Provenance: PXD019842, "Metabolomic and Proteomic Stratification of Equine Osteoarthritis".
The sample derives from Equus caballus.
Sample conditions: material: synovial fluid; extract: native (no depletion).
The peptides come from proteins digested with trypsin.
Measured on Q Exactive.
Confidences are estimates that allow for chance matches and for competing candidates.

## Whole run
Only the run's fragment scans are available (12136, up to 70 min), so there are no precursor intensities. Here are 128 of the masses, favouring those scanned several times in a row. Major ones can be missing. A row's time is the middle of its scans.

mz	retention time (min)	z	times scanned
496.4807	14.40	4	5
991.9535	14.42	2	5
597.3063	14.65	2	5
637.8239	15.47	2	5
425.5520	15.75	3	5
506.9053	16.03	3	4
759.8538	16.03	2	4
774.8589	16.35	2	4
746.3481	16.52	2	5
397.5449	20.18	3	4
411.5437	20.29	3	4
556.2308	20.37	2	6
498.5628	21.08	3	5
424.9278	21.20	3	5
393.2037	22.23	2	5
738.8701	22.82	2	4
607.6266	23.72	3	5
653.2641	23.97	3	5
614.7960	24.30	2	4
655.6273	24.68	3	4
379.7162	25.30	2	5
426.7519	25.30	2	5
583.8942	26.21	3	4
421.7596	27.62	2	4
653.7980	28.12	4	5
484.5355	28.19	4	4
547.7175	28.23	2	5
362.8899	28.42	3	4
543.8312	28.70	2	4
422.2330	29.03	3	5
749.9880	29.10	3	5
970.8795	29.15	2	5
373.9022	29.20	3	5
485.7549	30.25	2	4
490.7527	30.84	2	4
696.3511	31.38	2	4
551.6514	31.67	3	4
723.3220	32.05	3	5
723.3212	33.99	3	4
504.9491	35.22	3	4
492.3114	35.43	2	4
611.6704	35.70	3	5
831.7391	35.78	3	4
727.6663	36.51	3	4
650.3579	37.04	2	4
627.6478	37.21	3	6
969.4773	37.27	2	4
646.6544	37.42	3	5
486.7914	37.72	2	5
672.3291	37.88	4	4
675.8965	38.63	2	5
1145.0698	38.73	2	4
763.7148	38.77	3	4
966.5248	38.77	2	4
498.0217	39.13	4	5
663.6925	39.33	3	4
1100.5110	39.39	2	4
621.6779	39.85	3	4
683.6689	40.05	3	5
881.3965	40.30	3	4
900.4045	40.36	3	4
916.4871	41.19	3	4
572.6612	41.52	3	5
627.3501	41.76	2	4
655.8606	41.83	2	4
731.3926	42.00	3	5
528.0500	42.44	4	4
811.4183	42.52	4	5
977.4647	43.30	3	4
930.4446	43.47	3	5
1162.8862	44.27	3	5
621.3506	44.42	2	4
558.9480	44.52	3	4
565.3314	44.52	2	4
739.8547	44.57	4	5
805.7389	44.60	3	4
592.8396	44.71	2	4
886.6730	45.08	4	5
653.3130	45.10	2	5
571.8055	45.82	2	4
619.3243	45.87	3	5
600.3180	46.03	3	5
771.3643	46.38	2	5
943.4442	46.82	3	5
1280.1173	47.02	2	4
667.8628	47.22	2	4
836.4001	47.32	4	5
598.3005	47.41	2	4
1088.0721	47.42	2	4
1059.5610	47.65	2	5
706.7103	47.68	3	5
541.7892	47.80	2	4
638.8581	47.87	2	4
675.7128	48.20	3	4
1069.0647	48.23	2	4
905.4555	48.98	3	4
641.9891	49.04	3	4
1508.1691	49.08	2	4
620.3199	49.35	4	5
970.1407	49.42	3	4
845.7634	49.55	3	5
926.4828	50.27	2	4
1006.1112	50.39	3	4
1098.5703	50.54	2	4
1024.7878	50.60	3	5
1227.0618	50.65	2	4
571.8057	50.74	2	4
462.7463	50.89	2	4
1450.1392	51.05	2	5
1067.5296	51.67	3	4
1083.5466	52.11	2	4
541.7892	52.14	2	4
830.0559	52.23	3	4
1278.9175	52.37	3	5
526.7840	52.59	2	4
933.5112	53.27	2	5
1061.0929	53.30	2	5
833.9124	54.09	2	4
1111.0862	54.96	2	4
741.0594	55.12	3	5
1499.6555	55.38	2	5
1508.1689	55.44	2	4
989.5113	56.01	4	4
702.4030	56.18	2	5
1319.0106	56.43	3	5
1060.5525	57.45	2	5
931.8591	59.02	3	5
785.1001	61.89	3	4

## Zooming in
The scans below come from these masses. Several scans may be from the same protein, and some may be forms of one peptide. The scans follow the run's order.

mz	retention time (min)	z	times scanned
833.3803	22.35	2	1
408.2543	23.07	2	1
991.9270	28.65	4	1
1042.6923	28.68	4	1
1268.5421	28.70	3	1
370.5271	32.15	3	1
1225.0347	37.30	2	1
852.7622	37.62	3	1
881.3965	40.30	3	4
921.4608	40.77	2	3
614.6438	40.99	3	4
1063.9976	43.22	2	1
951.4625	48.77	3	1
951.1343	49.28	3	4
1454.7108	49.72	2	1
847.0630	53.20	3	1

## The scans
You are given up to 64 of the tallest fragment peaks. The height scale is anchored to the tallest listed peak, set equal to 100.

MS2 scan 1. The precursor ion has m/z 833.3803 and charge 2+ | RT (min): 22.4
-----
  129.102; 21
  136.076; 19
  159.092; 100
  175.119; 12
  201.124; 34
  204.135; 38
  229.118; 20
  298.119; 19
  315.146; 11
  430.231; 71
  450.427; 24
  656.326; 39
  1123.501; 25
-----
Top hit: VEWQSNEHPEPEGK
How sure: probable
Fragment ions:
204.14,y2
430.23,y4
656.33,y6
1123.50,y10
229.12,b2
129.10,y1-H2O
201.12,a2
315.15,internal WQ
159.09,immonium W

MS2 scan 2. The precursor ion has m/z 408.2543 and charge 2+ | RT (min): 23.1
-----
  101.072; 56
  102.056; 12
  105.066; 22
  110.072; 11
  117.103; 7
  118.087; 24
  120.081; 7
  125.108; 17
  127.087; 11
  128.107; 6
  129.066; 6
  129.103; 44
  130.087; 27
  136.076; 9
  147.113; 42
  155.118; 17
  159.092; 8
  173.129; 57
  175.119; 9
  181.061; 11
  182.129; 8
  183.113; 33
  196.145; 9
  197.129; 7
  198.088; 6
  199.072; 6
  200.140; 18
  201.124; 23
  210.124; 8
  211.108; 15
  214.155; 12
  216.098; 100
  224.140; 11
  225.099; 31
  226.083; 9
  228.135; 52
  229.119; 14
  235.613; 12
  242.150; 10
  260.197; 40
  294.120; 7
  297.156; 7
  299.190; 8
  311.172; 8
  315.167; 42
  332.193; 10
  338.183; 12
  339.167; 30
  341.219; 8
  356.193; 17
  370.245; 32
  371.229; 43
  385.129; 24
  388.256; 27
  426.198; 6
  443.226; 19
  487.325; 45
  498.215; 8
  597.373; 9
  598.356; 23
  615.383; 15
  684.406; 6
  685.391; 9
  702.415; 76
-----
Top hit: LSQVQLK
How sure: confident
Fragment ions:
147.11,y1
260.20,y2
388.26,y3
487.33,y4
615.38,y5
702.42,y6
201.12,b2
129.10,y1-H2O
130.09,y1-NH3
370.25,y3-H2O
371.23,y3-NH3
598.36,y5-NH3
684.41,y6-H2O
685.39,y6-NH3
183.11,b2-H2O
311.17,b3-H2O
173.13,a2
297.16,internal SQV-H2O
315.17,internal SQV
341.22,internal VQL
356.19,internal QVQ
443.23,internal SQVQ
101.07,immonium Q

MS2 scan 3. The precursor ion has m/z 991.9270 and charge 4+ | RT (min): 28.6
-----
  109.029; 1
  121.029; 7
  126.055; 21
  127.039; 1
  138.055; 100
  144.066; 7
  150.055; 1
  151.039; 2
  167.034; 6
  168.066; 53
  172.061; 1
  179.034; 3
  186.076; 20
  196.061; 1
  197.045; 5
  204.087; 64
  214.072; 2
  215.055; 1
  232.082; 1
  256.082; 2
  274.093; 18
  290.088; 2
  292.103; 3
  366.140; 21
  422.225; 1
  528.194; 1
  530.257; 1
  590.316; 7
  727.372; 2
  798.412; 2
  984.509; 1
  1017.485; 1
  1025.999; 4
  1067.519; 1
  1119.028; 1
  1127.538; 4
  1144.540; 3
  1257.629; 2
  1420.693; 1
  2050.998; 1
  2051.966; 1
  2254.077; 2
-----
Top hit: SSLN[Glycan:HexNAc4Hex5NeuAc1]QTYIC[Carbamidomethyl]SVAHPASSTK
How sure: probable
Fragment ions:
422.23,y4
590.32,y6
727.37,y7
798.41,y8
984.51,y10
1144.54,y11
1257.63,y12
1420.69,y13
530.26,b5
138.06,oxonium HexNAc fragment
144.07,oxonium HexNAc fragment
168.07,oxonium HexNAc-2H2O
186.08,oxonium HexNAc-H2O
204.09,oxonium HexNAc
274.09,oxonium NeuAc-H2O
292.10,oxonium NeuAc
366.14,oxonium HexHexNAc
528.19,oxonium Hex2HexNAc
1026.00,Y0²⁺
1127.54,Y1²⁺
2051.00,Y0
2254.08,Y1

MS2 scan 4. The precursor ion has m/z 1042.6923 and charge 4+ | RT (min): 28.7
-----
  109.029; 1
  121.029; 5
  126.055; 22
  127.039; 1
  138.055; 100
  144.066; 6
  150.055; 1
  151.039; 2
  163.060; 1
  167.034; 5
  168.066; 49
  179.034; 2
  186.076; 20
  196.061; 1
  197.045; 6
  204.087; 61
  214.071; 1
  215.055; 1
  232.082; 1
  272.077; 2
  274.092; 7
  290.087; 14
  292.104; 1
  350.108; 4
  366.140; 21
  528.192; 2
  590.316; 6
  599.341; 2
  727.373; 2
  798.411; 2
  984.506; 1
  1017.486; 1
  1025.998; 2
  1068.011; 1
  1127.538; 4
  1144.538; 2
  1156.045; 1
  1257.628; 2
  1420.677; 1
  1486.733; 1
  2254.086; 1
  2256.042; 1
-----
Top hit: SSLN[Glycan:HexNAc5Hex5NeuAc1]QTYIC[Carbamidomethyl]SVAHPASSTK
How sure: probable
Fragment ions:
590.32,y6
727.37,y7
798.41,y8
984.51,y10
1144.54,y11
1257.63,y12
1420.68,y13
138.06,oxonium HexNAc fragment
144.07,oxonium HexNAc fragment
168.07,oxonium HexNAc-2H2O
186.08,oxonium HexNAc-H2O
204.09,oxonium HexNAc
274.09,oxonium NeuAc-H2O
292.10,oxonium NeuAc
366.14,oxonium HexHexNAc
528.19,oxonium Hex2HexNAc
1026.00,Y0²⁺
1127.54,Y1²⁺
2254.09,Y1

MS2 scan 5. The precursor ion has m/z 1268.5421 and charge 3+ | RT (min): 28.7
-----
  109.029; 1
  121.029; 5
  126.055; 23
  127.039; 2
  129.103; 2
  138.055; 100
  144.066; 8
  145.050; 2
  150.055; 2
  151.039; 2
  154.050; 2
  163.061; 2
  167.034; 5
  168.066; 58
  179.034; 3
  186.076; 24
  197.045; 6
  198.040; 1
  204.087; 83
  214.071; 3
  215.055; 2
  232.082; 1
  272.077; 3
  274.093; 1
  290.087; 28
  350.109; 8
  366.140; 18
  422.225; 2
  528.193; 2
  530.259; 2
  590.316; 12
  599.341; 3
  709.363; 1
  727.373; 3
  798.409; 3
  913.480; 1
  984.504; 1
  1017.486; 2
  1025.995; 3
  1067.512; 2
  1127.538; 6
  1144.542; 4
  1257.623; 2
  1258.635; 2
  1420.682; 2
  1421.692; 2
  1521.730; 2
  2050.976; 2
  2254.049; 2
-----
Top hit: SSLNQTYIC[Carbamidomethyl]SVAHPASSTK, glycosylated (about 1753 Da of glycan, composition uncertain)
How sure: probable
Fragment ions:
422.23,y4
590.32,y6
727.37,y7
798.41,y8
984.50,y10
1144.54,y11
1257.62,y12
1420.68,y13
1521.73,y14
530.26,b5
129.10,y1-H2O
709.36,y7-H2O
138.06,oxonium HexNAc fragment
144.07,oxonium HexNAc fragment
168.07,oxonium HexNAc-2H2O
186.08,oxonium HexNAc-H2O
204.09,oxonium HexNAc
366.14,oxonium HexHexNAc
528.19,oxonium Hex2HexNAc
1026.00,Y0²⁺
1127.54,Y1²⁺
2050.98,Y0
2254.05,Y1
1258.64,y12+i
1421.69,y13+i

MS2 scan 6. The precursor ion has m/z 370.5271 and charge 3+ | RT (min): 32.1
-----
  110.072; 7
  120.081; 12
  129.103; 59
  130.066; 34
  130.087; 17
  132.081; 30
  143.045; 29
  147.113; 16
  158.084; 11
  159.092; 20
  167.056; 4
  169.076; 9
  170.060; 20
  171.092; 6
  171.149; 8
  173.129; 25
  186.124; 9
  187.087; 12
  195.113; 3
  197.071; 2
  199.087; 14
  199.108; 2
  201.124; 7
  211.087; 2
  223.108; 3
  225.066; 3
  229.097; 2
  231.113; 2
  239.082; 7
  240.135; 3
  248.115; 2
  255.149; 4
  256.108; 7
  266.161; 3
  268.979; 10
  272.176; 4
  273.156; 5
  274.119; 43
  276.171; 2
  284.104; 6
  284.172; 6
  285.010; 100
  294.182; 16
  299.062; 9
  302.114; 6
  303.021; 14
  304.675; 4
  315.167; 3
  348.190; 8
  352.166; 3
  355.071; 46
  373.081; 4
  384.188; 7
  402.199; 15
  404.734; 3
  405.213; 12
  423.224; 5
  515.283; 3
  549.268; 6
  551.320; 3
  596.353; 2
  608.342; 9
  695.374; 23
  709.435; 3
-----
Top hit: DWLSGKEFK
How sure: confident
Fragment ions:
147.11,y1
294.18,y2
423.22,y3
551.32,y4
608.34,y5
304.68,y5²⁺
695.37,y6
348.19,y6²⁺
404.73,y7²⁺
302.11,b2
129.10,y1-H2O
130.09,y1-NH3
276.17,y2-H2O
405.21,y3-H2O
284.10,b2-H2O
274.12,a2
273.16,internal SGK
315.17,internal GKE
402.20,internal SGKE
120.08,immonium F
159.09,immonium W

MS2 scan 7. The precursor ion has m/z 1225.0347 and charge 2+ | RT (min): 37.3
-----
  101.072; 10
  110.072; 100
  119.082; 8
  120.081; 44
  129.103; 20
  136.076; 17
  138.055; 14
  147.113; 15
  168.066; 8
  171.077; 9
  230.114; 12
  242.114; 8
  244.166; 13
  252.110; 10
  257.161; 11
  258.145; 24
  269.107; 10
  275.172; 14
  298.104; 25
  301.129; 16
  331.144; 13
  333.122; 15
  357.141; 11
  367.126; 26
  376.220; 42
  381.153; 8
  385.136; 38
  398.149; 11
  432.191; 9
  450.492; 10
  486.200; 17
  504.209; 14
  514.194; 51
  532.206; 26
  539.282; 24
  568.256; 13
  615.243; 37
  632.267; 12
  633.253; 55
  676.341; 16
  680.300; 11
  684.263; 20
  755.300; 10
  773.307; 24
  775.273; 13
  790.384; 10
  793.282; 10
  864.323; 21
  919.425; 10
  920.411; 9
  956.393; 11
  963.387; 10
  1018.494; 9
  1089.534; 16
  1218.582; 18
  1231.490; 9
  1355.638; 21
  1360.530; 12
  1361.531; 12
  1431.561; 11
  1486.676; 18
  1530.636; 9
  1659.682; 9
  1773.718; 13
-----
Top hit: [Gln->pyro-Glu]-QGESFTC[Carbamidomethyl]AVMHEAVENHYTQK
How sure: confident
Fragment ions:
147.11,y1
275.17,y2
376.22,y3
539.28,y4
676.34,y5
790.38,y6
919.43,y7
1018.49,y8
1089.53,y9
1218.58,y10
1355.64,y11
1486.68,y12
298.10,b3
385.14,b4
532.21,b5
633.25,b6
793.28,b7
864.32,b8
963.39,b9
1231.49,b11
1360.53,b12
1431.56,b13
1530.64,b14
1659.68,b15
1773.72,b16
129.10,y1-H2O
257.16,y2-H2O
258.15,y2-NH3
367.13,b4-H2O
514.19,b5-H2O
615.24,b6-H2O
775.27,b7-H2O
357.14,a4
504.21,a5
230.11,internal TQ
252.11,internal NH
269.11,internal MH
301.13,internal HY
331.14,internal C[Carbamidomethyl]AV
333.12,internal TC[Carbamidomethyl]A
381.15,internal ENH
398.15,internal MHE
432.19,internal TC[Carbamidomethyl]AV
101.07,immonium Q
110.07,immonium H
120.08,immonium F
136.08,immonium Y
1361.53,b12+i

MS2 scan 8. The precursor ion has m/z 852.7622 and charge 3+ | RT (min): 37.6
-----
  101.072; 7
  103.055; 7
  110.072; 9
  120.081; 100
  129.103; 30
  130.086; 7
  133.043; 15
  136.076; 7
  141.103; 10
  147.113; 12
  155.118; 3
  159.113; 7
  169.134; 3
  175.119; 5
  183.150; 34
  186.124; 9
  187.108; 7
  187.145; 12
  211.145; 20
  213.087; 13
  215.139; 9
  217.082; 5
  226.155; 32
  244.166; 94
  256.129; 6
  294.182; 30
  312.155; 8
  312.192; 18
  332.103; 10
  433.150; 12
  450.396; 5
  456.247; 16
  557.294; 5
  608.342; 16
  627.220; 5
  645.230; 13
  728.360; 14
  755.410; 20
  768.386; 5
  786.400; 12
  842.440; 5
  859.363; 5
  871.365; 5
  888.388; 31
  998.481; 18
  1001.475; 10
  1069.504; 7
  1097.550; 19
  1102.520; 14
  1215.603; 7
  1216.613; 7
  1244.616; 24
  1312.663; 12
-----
Top hit: VSSESPKAPDVFPLTIC[Carbamidomethyl]GNTPDPK
How sure: confident
Fragment ions:
147.11,y1
244.17,y2
456.25,y4
557.29,y5
728.36,y7
888.39,y8
1001.48,y9
1102.52,y10
1215.60,y11
1312.66,y12
187.11,b2
786.40,b8
998.48,b10
1097.55,b11
1244.62,b12
129.10,y1-H2O
130.09,y1-NH3
226.16,y2-H2O
871.37,y8-NH3
256.13,b3-H2O
768.39,b8-H2O
159.11,a2
183.15,internal PL-CO
187.15,internal LT-CO
211.15,internal PL
213.09,internal PD
215.14,internal LT
217.08,internal SE
294.18,internal PLT-H2O
312.16,internal PDV
312.19,internal PLT
332.10,internal C[Carbamidomethyl]GN
433.15,internal C[Carbamidomethyl]GNT
608.34,internal PKAPDV
120.08,immonium F
133.04,immonium C(cam)
1216.61,y11+i

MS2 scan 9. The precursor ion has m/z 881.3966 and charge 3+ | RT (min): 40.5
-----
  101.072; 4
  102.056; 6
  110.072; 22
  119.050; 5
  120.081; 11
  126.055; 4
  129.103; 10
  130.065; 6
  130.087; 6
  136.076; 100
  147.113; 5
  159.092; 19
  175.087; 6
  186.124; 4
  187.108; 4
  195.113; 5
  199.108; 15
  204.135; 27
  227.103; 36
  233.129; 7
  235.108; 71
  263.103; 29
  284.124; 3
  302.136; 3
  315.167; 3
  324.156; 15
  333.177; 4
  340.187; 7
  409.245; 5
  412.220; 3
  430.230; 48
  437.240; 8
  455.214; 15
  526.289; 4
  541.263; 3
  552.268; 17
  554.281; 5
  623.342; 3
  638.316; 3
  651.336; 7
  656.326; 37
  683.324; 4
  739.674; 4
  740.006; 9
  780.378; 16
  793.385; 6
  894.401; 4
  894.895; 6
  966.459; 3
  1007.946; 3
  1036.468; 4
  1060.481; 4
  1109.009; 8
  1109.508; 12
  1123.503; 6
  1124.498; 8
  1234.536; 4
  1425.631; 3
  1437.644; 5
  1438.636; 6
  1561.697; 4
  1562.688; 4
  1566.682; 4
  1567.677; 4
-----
Relative to scan 1, the neutral mass is about 976.42 Da heavier. The peaks in common include that scan's y2, y4, y6 and y10.
Top hit: DFYPPEIDVEWQSNEHPEPEGK
How sure: confident
Fragment ions:
147.11,y1
204.14,y2
333.18,y3
430.23,y4
656.33,y6
793.39,y7
1036.47,y9
1123.50,y10
1437.64,y12
1566.68,y13
1060.48,y18²⁺
1109.01,y19²⁺
739.67,y19³⁺
263.10,b2
129.10,y1-H2O
130.09,y1-NH3
186.12,y2-H2O
187.11,y2-NH3
315.17,y3-H2O
412.22,y4-H2O
541.26,y5-H2O
638.32,y6-H2O
1234.54,y11-NH3
235.11,a2
195.11,internal PP
199.11,internal PE-CO
227.10,internal PE
284.12,internal PEG
324.16,internal PPE
340.19,internal PEI
437.24,internal PPEI
455.21,internal PEID
552.27,internal PPEID
554.28,internal PEIDV
651.34,internal PPEIDV
683.32,internal PEIDVE
101.07,immonium Q
102.06,immonium E
110.07,immonium H
120.08,immonium F
136.08,immonium Y
159.09,immonium W
740.01,y19³⁺+i
1109.51,y19²⁺+i
1124.50,y10+i
1438.64,y12+i
1567.68,y13+i

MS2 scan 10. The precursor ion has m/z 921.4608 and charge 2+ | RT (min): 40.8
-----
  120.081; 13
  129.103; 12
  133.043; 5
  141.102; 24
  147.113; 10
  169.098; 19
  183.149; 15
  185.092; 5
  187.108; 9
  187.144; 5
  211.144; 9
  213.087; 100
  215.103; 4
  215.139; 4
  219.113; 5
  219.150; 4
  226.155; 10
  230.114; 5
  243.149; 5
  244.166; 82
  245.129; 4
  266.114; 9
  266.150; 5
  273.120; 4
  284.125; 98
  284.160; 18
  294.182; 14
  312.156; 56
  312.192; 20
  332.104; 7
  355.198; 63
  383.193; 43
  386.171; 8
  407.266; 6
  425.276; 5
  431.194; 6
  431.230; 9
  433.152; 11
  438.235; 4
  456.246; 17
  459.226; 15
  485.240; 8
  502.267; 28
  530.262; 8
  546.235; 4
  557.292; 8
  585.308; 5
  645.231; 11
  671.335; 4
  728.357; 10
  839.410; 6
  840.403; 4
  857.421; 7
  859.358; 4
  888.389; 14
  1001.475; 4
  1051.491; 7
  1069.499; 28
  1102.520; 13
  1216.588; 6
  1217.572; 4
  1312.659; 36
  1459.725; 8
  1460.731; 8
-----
Compared with scan 8, the neutral mass is about 714.36 Da lighter. Shared peaks include that scan's y2, y4, y5, y7, y8, y9, y10 and y12. Moved by the same mass: that scan's b10 to 284.13 (b3 here), b11 to 383.19 (b4 here), b12 to 530.26 (b5 here).
Top hit: APDVFPLTIC[Carbamidomethyl]GNTPDPK
How sure: confident
Fragment ions:
147.11,y1
244.17,y2
456.25,y4
557.29,y5
671.34,y6
728.36,y7
888.39,y8
1001.48,y9
1102.52,y10
1312.66,y12
1459.73,y13
169.10,b2
284.13,b3
383.19,b4
530.26,b5
129.10,y1-H2O
226.16,y2-H2O
438.24,y4-H2O
266.11,b3-H2O
141.10,a2
355.20,a4
502.27,a5
183.15,internal PL-CO
185.09,internal PD-CO
187.11,internal DV-CO
187.14,internal LT-CO
211.14,internal PL
213.09,internal PD
215.10,internal DV
215.14,internal LT
245.13,internal FP
273.12,internal GNT
294.18,internal PLT-H2O
312.16,internal PDV
312.19,internal PLT
332.10,internal C[Carbamidomethyl]GN
425.28,internal PLTI
433.15,internal C[Carbamidomethyl]GNT
459.23,internal PDVF
585.31,internal PLTIC[Carbamidomethyl]
120.08,immonium F
133.04,immonium C(cam)
1460.73,y13+i

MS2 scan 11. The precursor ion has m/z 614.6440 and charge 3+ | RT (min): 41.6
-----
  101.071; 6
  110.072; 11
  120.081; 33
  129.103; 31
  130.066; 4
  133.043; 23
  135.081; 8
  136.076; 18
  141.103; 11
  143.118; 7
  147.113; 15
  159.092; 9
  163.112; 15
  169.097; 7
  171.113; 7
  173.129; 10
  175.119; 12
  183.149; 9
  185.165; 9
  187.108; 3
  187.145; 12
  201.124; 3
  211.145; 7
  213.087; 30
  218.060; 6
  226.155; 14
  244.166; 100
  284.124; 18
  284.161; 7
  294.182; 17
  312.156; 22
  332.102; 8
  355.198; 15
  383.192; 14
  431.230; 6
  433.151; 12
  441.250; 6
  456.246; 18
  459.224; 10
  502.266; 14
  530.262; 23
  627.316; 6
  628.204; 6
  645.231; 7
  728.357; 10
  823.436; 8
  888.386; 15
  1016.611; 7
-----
The same neutral mass as scan 10, in a different charge state. Recurring here: scan 10's b3, b4, b5, y1, y2, y4, y7 and y8.
Top hit: APDVFPLTIC[Carbamidomethyl]GNTPDPK
How sure: confident
Fragment ions:
147.11,y1
244.17,y2
456.25,y4
728.36,y7
888.39,y8
169.10,b2
284.12,b3
383.19,b4
530.26,b5
627.32,b6
129.10,y1-H2O
226.16,y2-H2O
823.44,b8-H2O
141.10,a2
355.20,a4
502.27,a5
183.15,internal PL-CO
211.15,internal PL
213.09,internal PD
218.06,internal C[Carbamidomethyl]G
312.16,internal PDV
332.10,internal C[Carbamidomethyl]GN
433.15,internal C[Carbamidomethyl]GNT
459.22,internal PDVF
120.08,immonium F
133.04,immonium C(cam)

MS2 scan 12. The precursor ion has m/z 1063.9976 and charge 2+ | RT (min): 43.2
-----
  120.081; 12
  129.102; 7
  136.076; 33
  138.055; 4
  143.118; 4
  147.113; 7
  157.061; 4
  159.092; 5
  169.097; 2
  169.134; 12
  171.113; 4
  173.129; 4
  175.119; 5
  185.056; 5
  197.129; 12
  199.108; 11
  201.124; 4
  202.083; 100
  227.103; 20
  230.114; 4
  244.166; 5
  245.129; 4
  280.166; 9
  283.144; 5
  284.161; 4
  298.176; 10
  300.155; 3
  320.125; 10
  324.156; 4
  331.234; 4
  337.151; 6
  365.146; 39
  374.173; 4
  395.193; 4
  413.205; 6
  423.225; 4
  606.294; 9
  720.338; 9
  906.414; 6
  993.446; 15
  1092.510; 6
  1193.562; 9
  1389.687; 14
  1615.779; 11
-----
Top hit: SNYFPEPVTVSWNC[Carbamidomethyl]DALK
How sure: confident
Fragment ions:
147.11,y1
331.23,y3
606.29,y5
720.34,y6
906.41,y7
993.45,y8
1092.51,y9
1193.56,y10
1389.69,y12
1615.78,y14
202.08,b2
365.15,b3
129.10,y1-H2O
185.06,b2-NH3
337.15,a3
169.13,internal PV-CO
173.13,internal VT-CO
197.13,internal PV
199.11,internal PE-CO
201.12,internal VT
227.10,internal PE
245.13,internal FP
280.17,internal PVT-H2O
298.18,internal PVT
300.16,internal DAL
324.16,internal PEP
374.17,internal FPE
423.23,internal PEPV
120.08,immonium F
136.08,immonium Y
159.09,immonium W

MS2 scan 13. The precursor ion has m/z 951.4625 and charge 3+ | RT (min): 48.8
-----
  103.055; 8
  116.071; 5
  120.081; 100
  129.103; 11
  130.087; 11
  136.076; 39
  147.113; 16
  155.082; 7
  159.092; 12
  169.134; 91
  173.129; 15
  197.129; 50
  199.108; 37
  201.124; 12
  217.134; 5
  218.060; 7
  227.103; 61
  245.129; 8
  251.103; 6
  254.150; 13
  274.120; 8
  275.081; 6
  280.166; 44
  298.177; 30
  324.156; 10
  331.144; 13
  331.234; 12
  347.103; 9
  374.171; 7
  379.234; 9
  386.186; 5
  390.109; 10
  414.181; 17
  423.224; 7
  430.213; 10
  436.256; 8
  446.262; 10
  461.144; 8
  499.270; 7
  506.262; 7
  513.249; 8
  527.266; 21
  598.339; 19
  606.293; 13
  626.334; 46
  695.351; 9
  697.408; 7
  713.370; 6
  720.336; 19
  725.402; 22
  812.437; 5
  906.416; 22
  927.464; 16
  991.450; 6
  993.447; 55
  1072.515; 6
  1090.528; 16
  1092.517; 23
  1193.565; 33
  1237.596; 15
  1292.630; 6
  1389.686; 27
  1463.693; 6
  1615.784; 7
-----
Compared with scan 12, the neutral mass is about 725.39 Da heavier. Shared peaks include that scan's y5, y6, y7, y8, y9, y10, y12 and y14. Moved by the same mass: that scan's b2 to 927.46 (b9 here), b3 to 1090.53 (b10 here).
Top hit: VPVGC[Carbamidomethyl]LVSN[Deamidated]YFPEPVTVSWNC[Carbamidomethyl]DALK
How sure: confident
Fragment ions:
147.11,y1
331.23,y3
446.26,y4
606.29,y5
720.34,y6
906.42,y7
993.45,y8
1092.52,y9
1193.57,y10
1292.63,y11
1389.69,y12
695.35,y12²⁺
1615.78,y14
197.13,b2
513.25,b5
626.33,b6
725.40,b7
812.44,b8
927.46,b9
1090.53,b10
1237.60,b11
1463.69,b13
129.10,y1-H2O
130.09,y1-NH3
1072.52,b10-H2O
169.13,a2
598.34,a6
697.41,a7
173.13,internal VT-CO
199.11,internal PE-CO
201.12,internal VT
217.13,internal FP-CO
218.06,internal GC[Carbamidomethyl]
227.10,internal PE
245.13,internal FP
254.15,internal PVG
274.12,internal SW
275.08,internal NC[Carbamidomethyl]
280.17,internal PVT-H2O
298.18,internal PVT
324.16,internal PEP
331.14,internal GC[Carbamidomethyl]L
347.10,internal C[Carbamidomethyl]DA
374.17,internal FPE
390.11,internal NC[Carbamidomethyl]D
414.18,internal PVGC[Carbamidomethyl]
423.22,internal PEPV
430.21,internal VGC[Carbamidomethyl]L
461.14,internal NC[Carbamidomethyl]DA
527.27,internal PVGC[Carbamidomethyl]L
120.08,immonium F
136.08,immonium Y
159.09,immonium W

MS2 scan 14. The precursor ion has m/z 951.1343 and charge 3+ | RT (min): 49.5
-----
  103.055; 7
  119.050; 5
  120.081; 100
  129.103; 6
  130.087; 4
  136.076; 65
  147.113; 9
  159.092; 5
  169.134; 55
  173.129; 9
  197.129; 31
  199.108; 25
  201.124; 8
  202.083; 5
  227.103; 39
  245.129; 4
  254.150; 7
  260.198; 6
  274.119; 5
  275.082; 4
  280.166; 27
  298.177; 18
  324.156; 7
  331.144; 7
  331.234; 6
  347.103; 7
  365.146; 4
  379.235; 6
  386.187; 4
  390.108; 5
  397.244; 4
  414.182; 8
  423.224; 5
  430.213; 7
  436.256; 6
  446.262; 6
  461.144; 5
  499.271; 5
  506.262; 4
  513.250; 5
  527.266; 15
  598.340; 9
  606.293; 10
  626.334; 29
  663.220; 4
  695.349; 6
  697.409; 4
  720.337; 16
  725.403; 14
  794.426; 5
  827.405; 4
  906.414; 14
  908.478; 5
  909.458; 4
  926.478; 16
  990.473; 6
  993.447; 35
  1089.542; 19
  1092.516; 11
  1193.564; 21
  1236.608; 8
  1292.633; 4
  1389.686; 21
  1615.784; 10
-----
Against scan 13, the neutral mass is about 0.98 Da lighter. The peaks in common include scan 13's y7, y8, y9, y10, y11, y12, y12²⁺ and y14. Moved by the same mass: that scan's b9 to 926.48, b10 to 1089.54, b11 to 1236.61.
Top hit: VPVGC[Carbamidomethyl]LVSNYFPEPVTVSWNC[Carbamidomethyl]DALK
How sure: confident
Fragment ions:
147.11,y1
260.20,y2
331.23,y3
446.26,y4
606.29,y5
720.34,y6
906.41,y7
993.45,y8
1092.52,y9
1193.56,y10
1292.63,y11
1389.69,y12
695.35,y12²⁺
1615.78,y14
197.13,b2
513.25,b5
626.33,b6
725.40,b7
926.48,b9
1089.54,b10
1236.61,b11
129.10,y1-H2O
130.09,y1-NH3
794.43,b8-H2O
909.46,b9-NH3
169.13,a2
598.34,a6
697.41,a7
173.13,internal VT-CO
199.11,internal PE-CO
201.12,internal VT
202.08,internal SN
227.10,internal PE
245.13,internal FP
254.15,internal PVG
274.12,internal SW
275.08,internal NC[Carbamidomethyl]
280.17,internal PVT-H2O
298.18,internal PVT
324.16,internal PEP
331.14,internal GC[Carbamidomethyl]L
347.10,internal C[Carbamidomethyl]DA
365.15,internal SNY
390.11,internal NC[Carbamidomethyl]D
397.24,internal PVTV
414.18,internal PVGC[Carbamidomethyl]
423.22,internal PEPV
430.21,internal VGC[Carbamidomethyl]L
461.14,internal NC[Carbamidomethyl]DA
527.27,internal PVGC[Carbamidomethyl]L
120.08,immonium F
136.08,immonium Y
159.09,immonium W

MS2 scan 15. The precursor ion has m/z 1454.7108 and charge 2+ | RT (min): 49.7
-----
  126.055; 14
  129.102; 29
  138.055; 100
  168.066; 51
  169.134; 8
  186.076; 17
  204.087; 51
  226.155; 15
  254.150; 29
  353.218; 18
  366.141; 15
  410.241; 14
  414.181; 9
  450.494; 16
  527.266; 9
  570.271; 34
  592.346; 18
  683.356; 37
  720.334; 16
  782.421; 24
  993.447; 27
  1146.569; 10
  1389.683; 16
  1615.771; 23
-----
Top hit: [Carbamidomethyl]-VPVGC[Carbamidomethyl]LVSNYFPEPVTVSWNC[Carbamidomethyl]DALK
How sure: possible
Fragment ions:
720.33,y6
993.45,y8
1389.68,y12
1615.77,y14
254.15,b2
353.22,b3
410.24,b4
570.27,b5
683.36,b6
782.42,b7
1146.57,b10
129.10,a1
226.16,a2
414.18,internal PVGC[Carbamidomethyl]
527.27,internal PVGC[Carbamidomethyl]L

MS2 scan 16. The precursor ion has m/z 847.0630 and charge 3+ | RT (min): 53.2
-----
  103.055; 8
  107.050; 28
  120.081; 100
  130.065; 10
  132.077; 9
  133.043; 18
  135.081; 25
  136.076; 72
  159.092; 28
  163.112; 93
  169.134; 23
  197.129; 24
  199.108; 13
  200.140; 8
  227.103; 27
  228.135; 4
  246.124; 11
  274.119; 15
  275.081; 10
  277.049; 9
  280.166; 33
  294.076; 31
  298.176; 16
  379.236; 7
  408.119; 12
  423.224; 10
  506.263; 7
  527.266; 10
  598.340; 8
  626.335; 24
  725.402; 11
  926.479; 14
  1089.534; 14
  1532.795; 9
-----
Against scan 14, the neutral mass is about 312.21 Da lighter. Shared peaks include scan 14's b2, b6, b7, b9 and b10. Moved by the same mass: that scan's y5 to 294.08 (y2 here), y6 to 408.12 (y3 here).
Top hit: VPVGC[Carbamidomethyl]LVSNYFPEPVTVSWNC[Carbamidomethyl]D
How sure: probable
Fragment ions:
294.08,y2
408.12,y3
197.13,b2
626.34,b6
725.40,b7
926.48,b9
1089.53,b10
169.13,a2
598.34,a6
199.11,internal PE-CO
227.10,internal PE
246.12,internal SW-CO
274.12,internal SW
275.08,internal NC[Carbamidomethyl]
280.17,internal PVT-H2O
298.18,internal PVT
423.22,internal PEPV
527.27,internal PVGC[Carbamidomethyl]L
120.08,immonium F
133.04,immonium C(cam)
136.08,immonium Y
159.09,immonium W

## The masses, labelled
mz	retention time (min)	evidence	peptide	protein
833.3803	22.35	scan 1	VEWQSNEHPEPEGK	IGHM
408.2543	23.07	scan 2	LSQVQLK	IGHM
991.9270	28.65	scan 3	SSLN[Glycan:HexNAc4Hex5NeuAc1]QTYIC[Carbamidomethyl]SVAHPASSTK	IGHM
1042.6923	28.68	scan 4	SSLN[Glycan:HexNAc5Hex5NeuAc1]QTYIC[Carbamidomethyl]SVAHPASSTK	IGHM
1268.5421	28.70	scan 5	SSLNQTYIC[Carbamidomethyl]SVAHPASSTK with an N-glycan of about 1753 Da, composition not settled	IGHM
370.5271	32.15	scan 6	DWLSGKEFK	IGHM
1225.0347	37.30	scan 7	[Gln->pyro-Glu]-QGESFTC[Carbamidomethyl]AVMHEAVENHYTQK	IGHM
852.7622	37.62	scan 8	VSSESPKAPDVFPLTIC[Carbamidomethyl]GNTPDPK	IGHM
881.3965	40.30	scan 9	DFYPPEIDVEWQSNEHPEPEGK	IGHM
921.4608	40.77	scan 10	APDVFPLTIC[Carbamidomethyl]GNTPDPK	IGHM
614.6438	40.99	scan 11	APDVFPLTIC[Carbamidomethyl]GNTPDPK	IGHM
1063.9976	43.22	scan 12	SNYFPEPVTVSWNC[Carbamidomethyl]DALK	IGHM
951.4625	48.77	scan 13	VPVGC[Carbamidomethyl]LVSN[Deamidated]YFPEPVTVSWNC[Carbamidomethyl]DALK	IGHM
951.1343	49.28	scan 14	VPVGC[Carbamidomethyl]LVSNYFPEPVTVSWNC[Carbamidomethyl]DALK	IGHM
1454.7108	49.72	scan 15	[Carbamidomethyl]-VPVGC[Carbamidomethyl]LVSNYFPEPVTVSWNC[Carbamidomethyl]DALK (only a guess)	IGHM, if the peptide is right
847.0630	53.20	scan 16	VPVGC[Carbamidomethyl]LVSNYFPEPVTVSWNC[Carbamidomethyl]D	IGHM

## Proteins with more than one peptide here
- Scans 1, 2, 3, 4, 5, 6, 7, 8, 9, 10, 11, 12, 13, 14 and 16: 11 peptides of Immunoglobulin heavy constant mu (IGHM, H9GZQ9). These scans cover residues 18-24, 128-176, 203-221, 319-327, 378-399 and 428-448 of its 525 residues. Scan 15 may belong here too.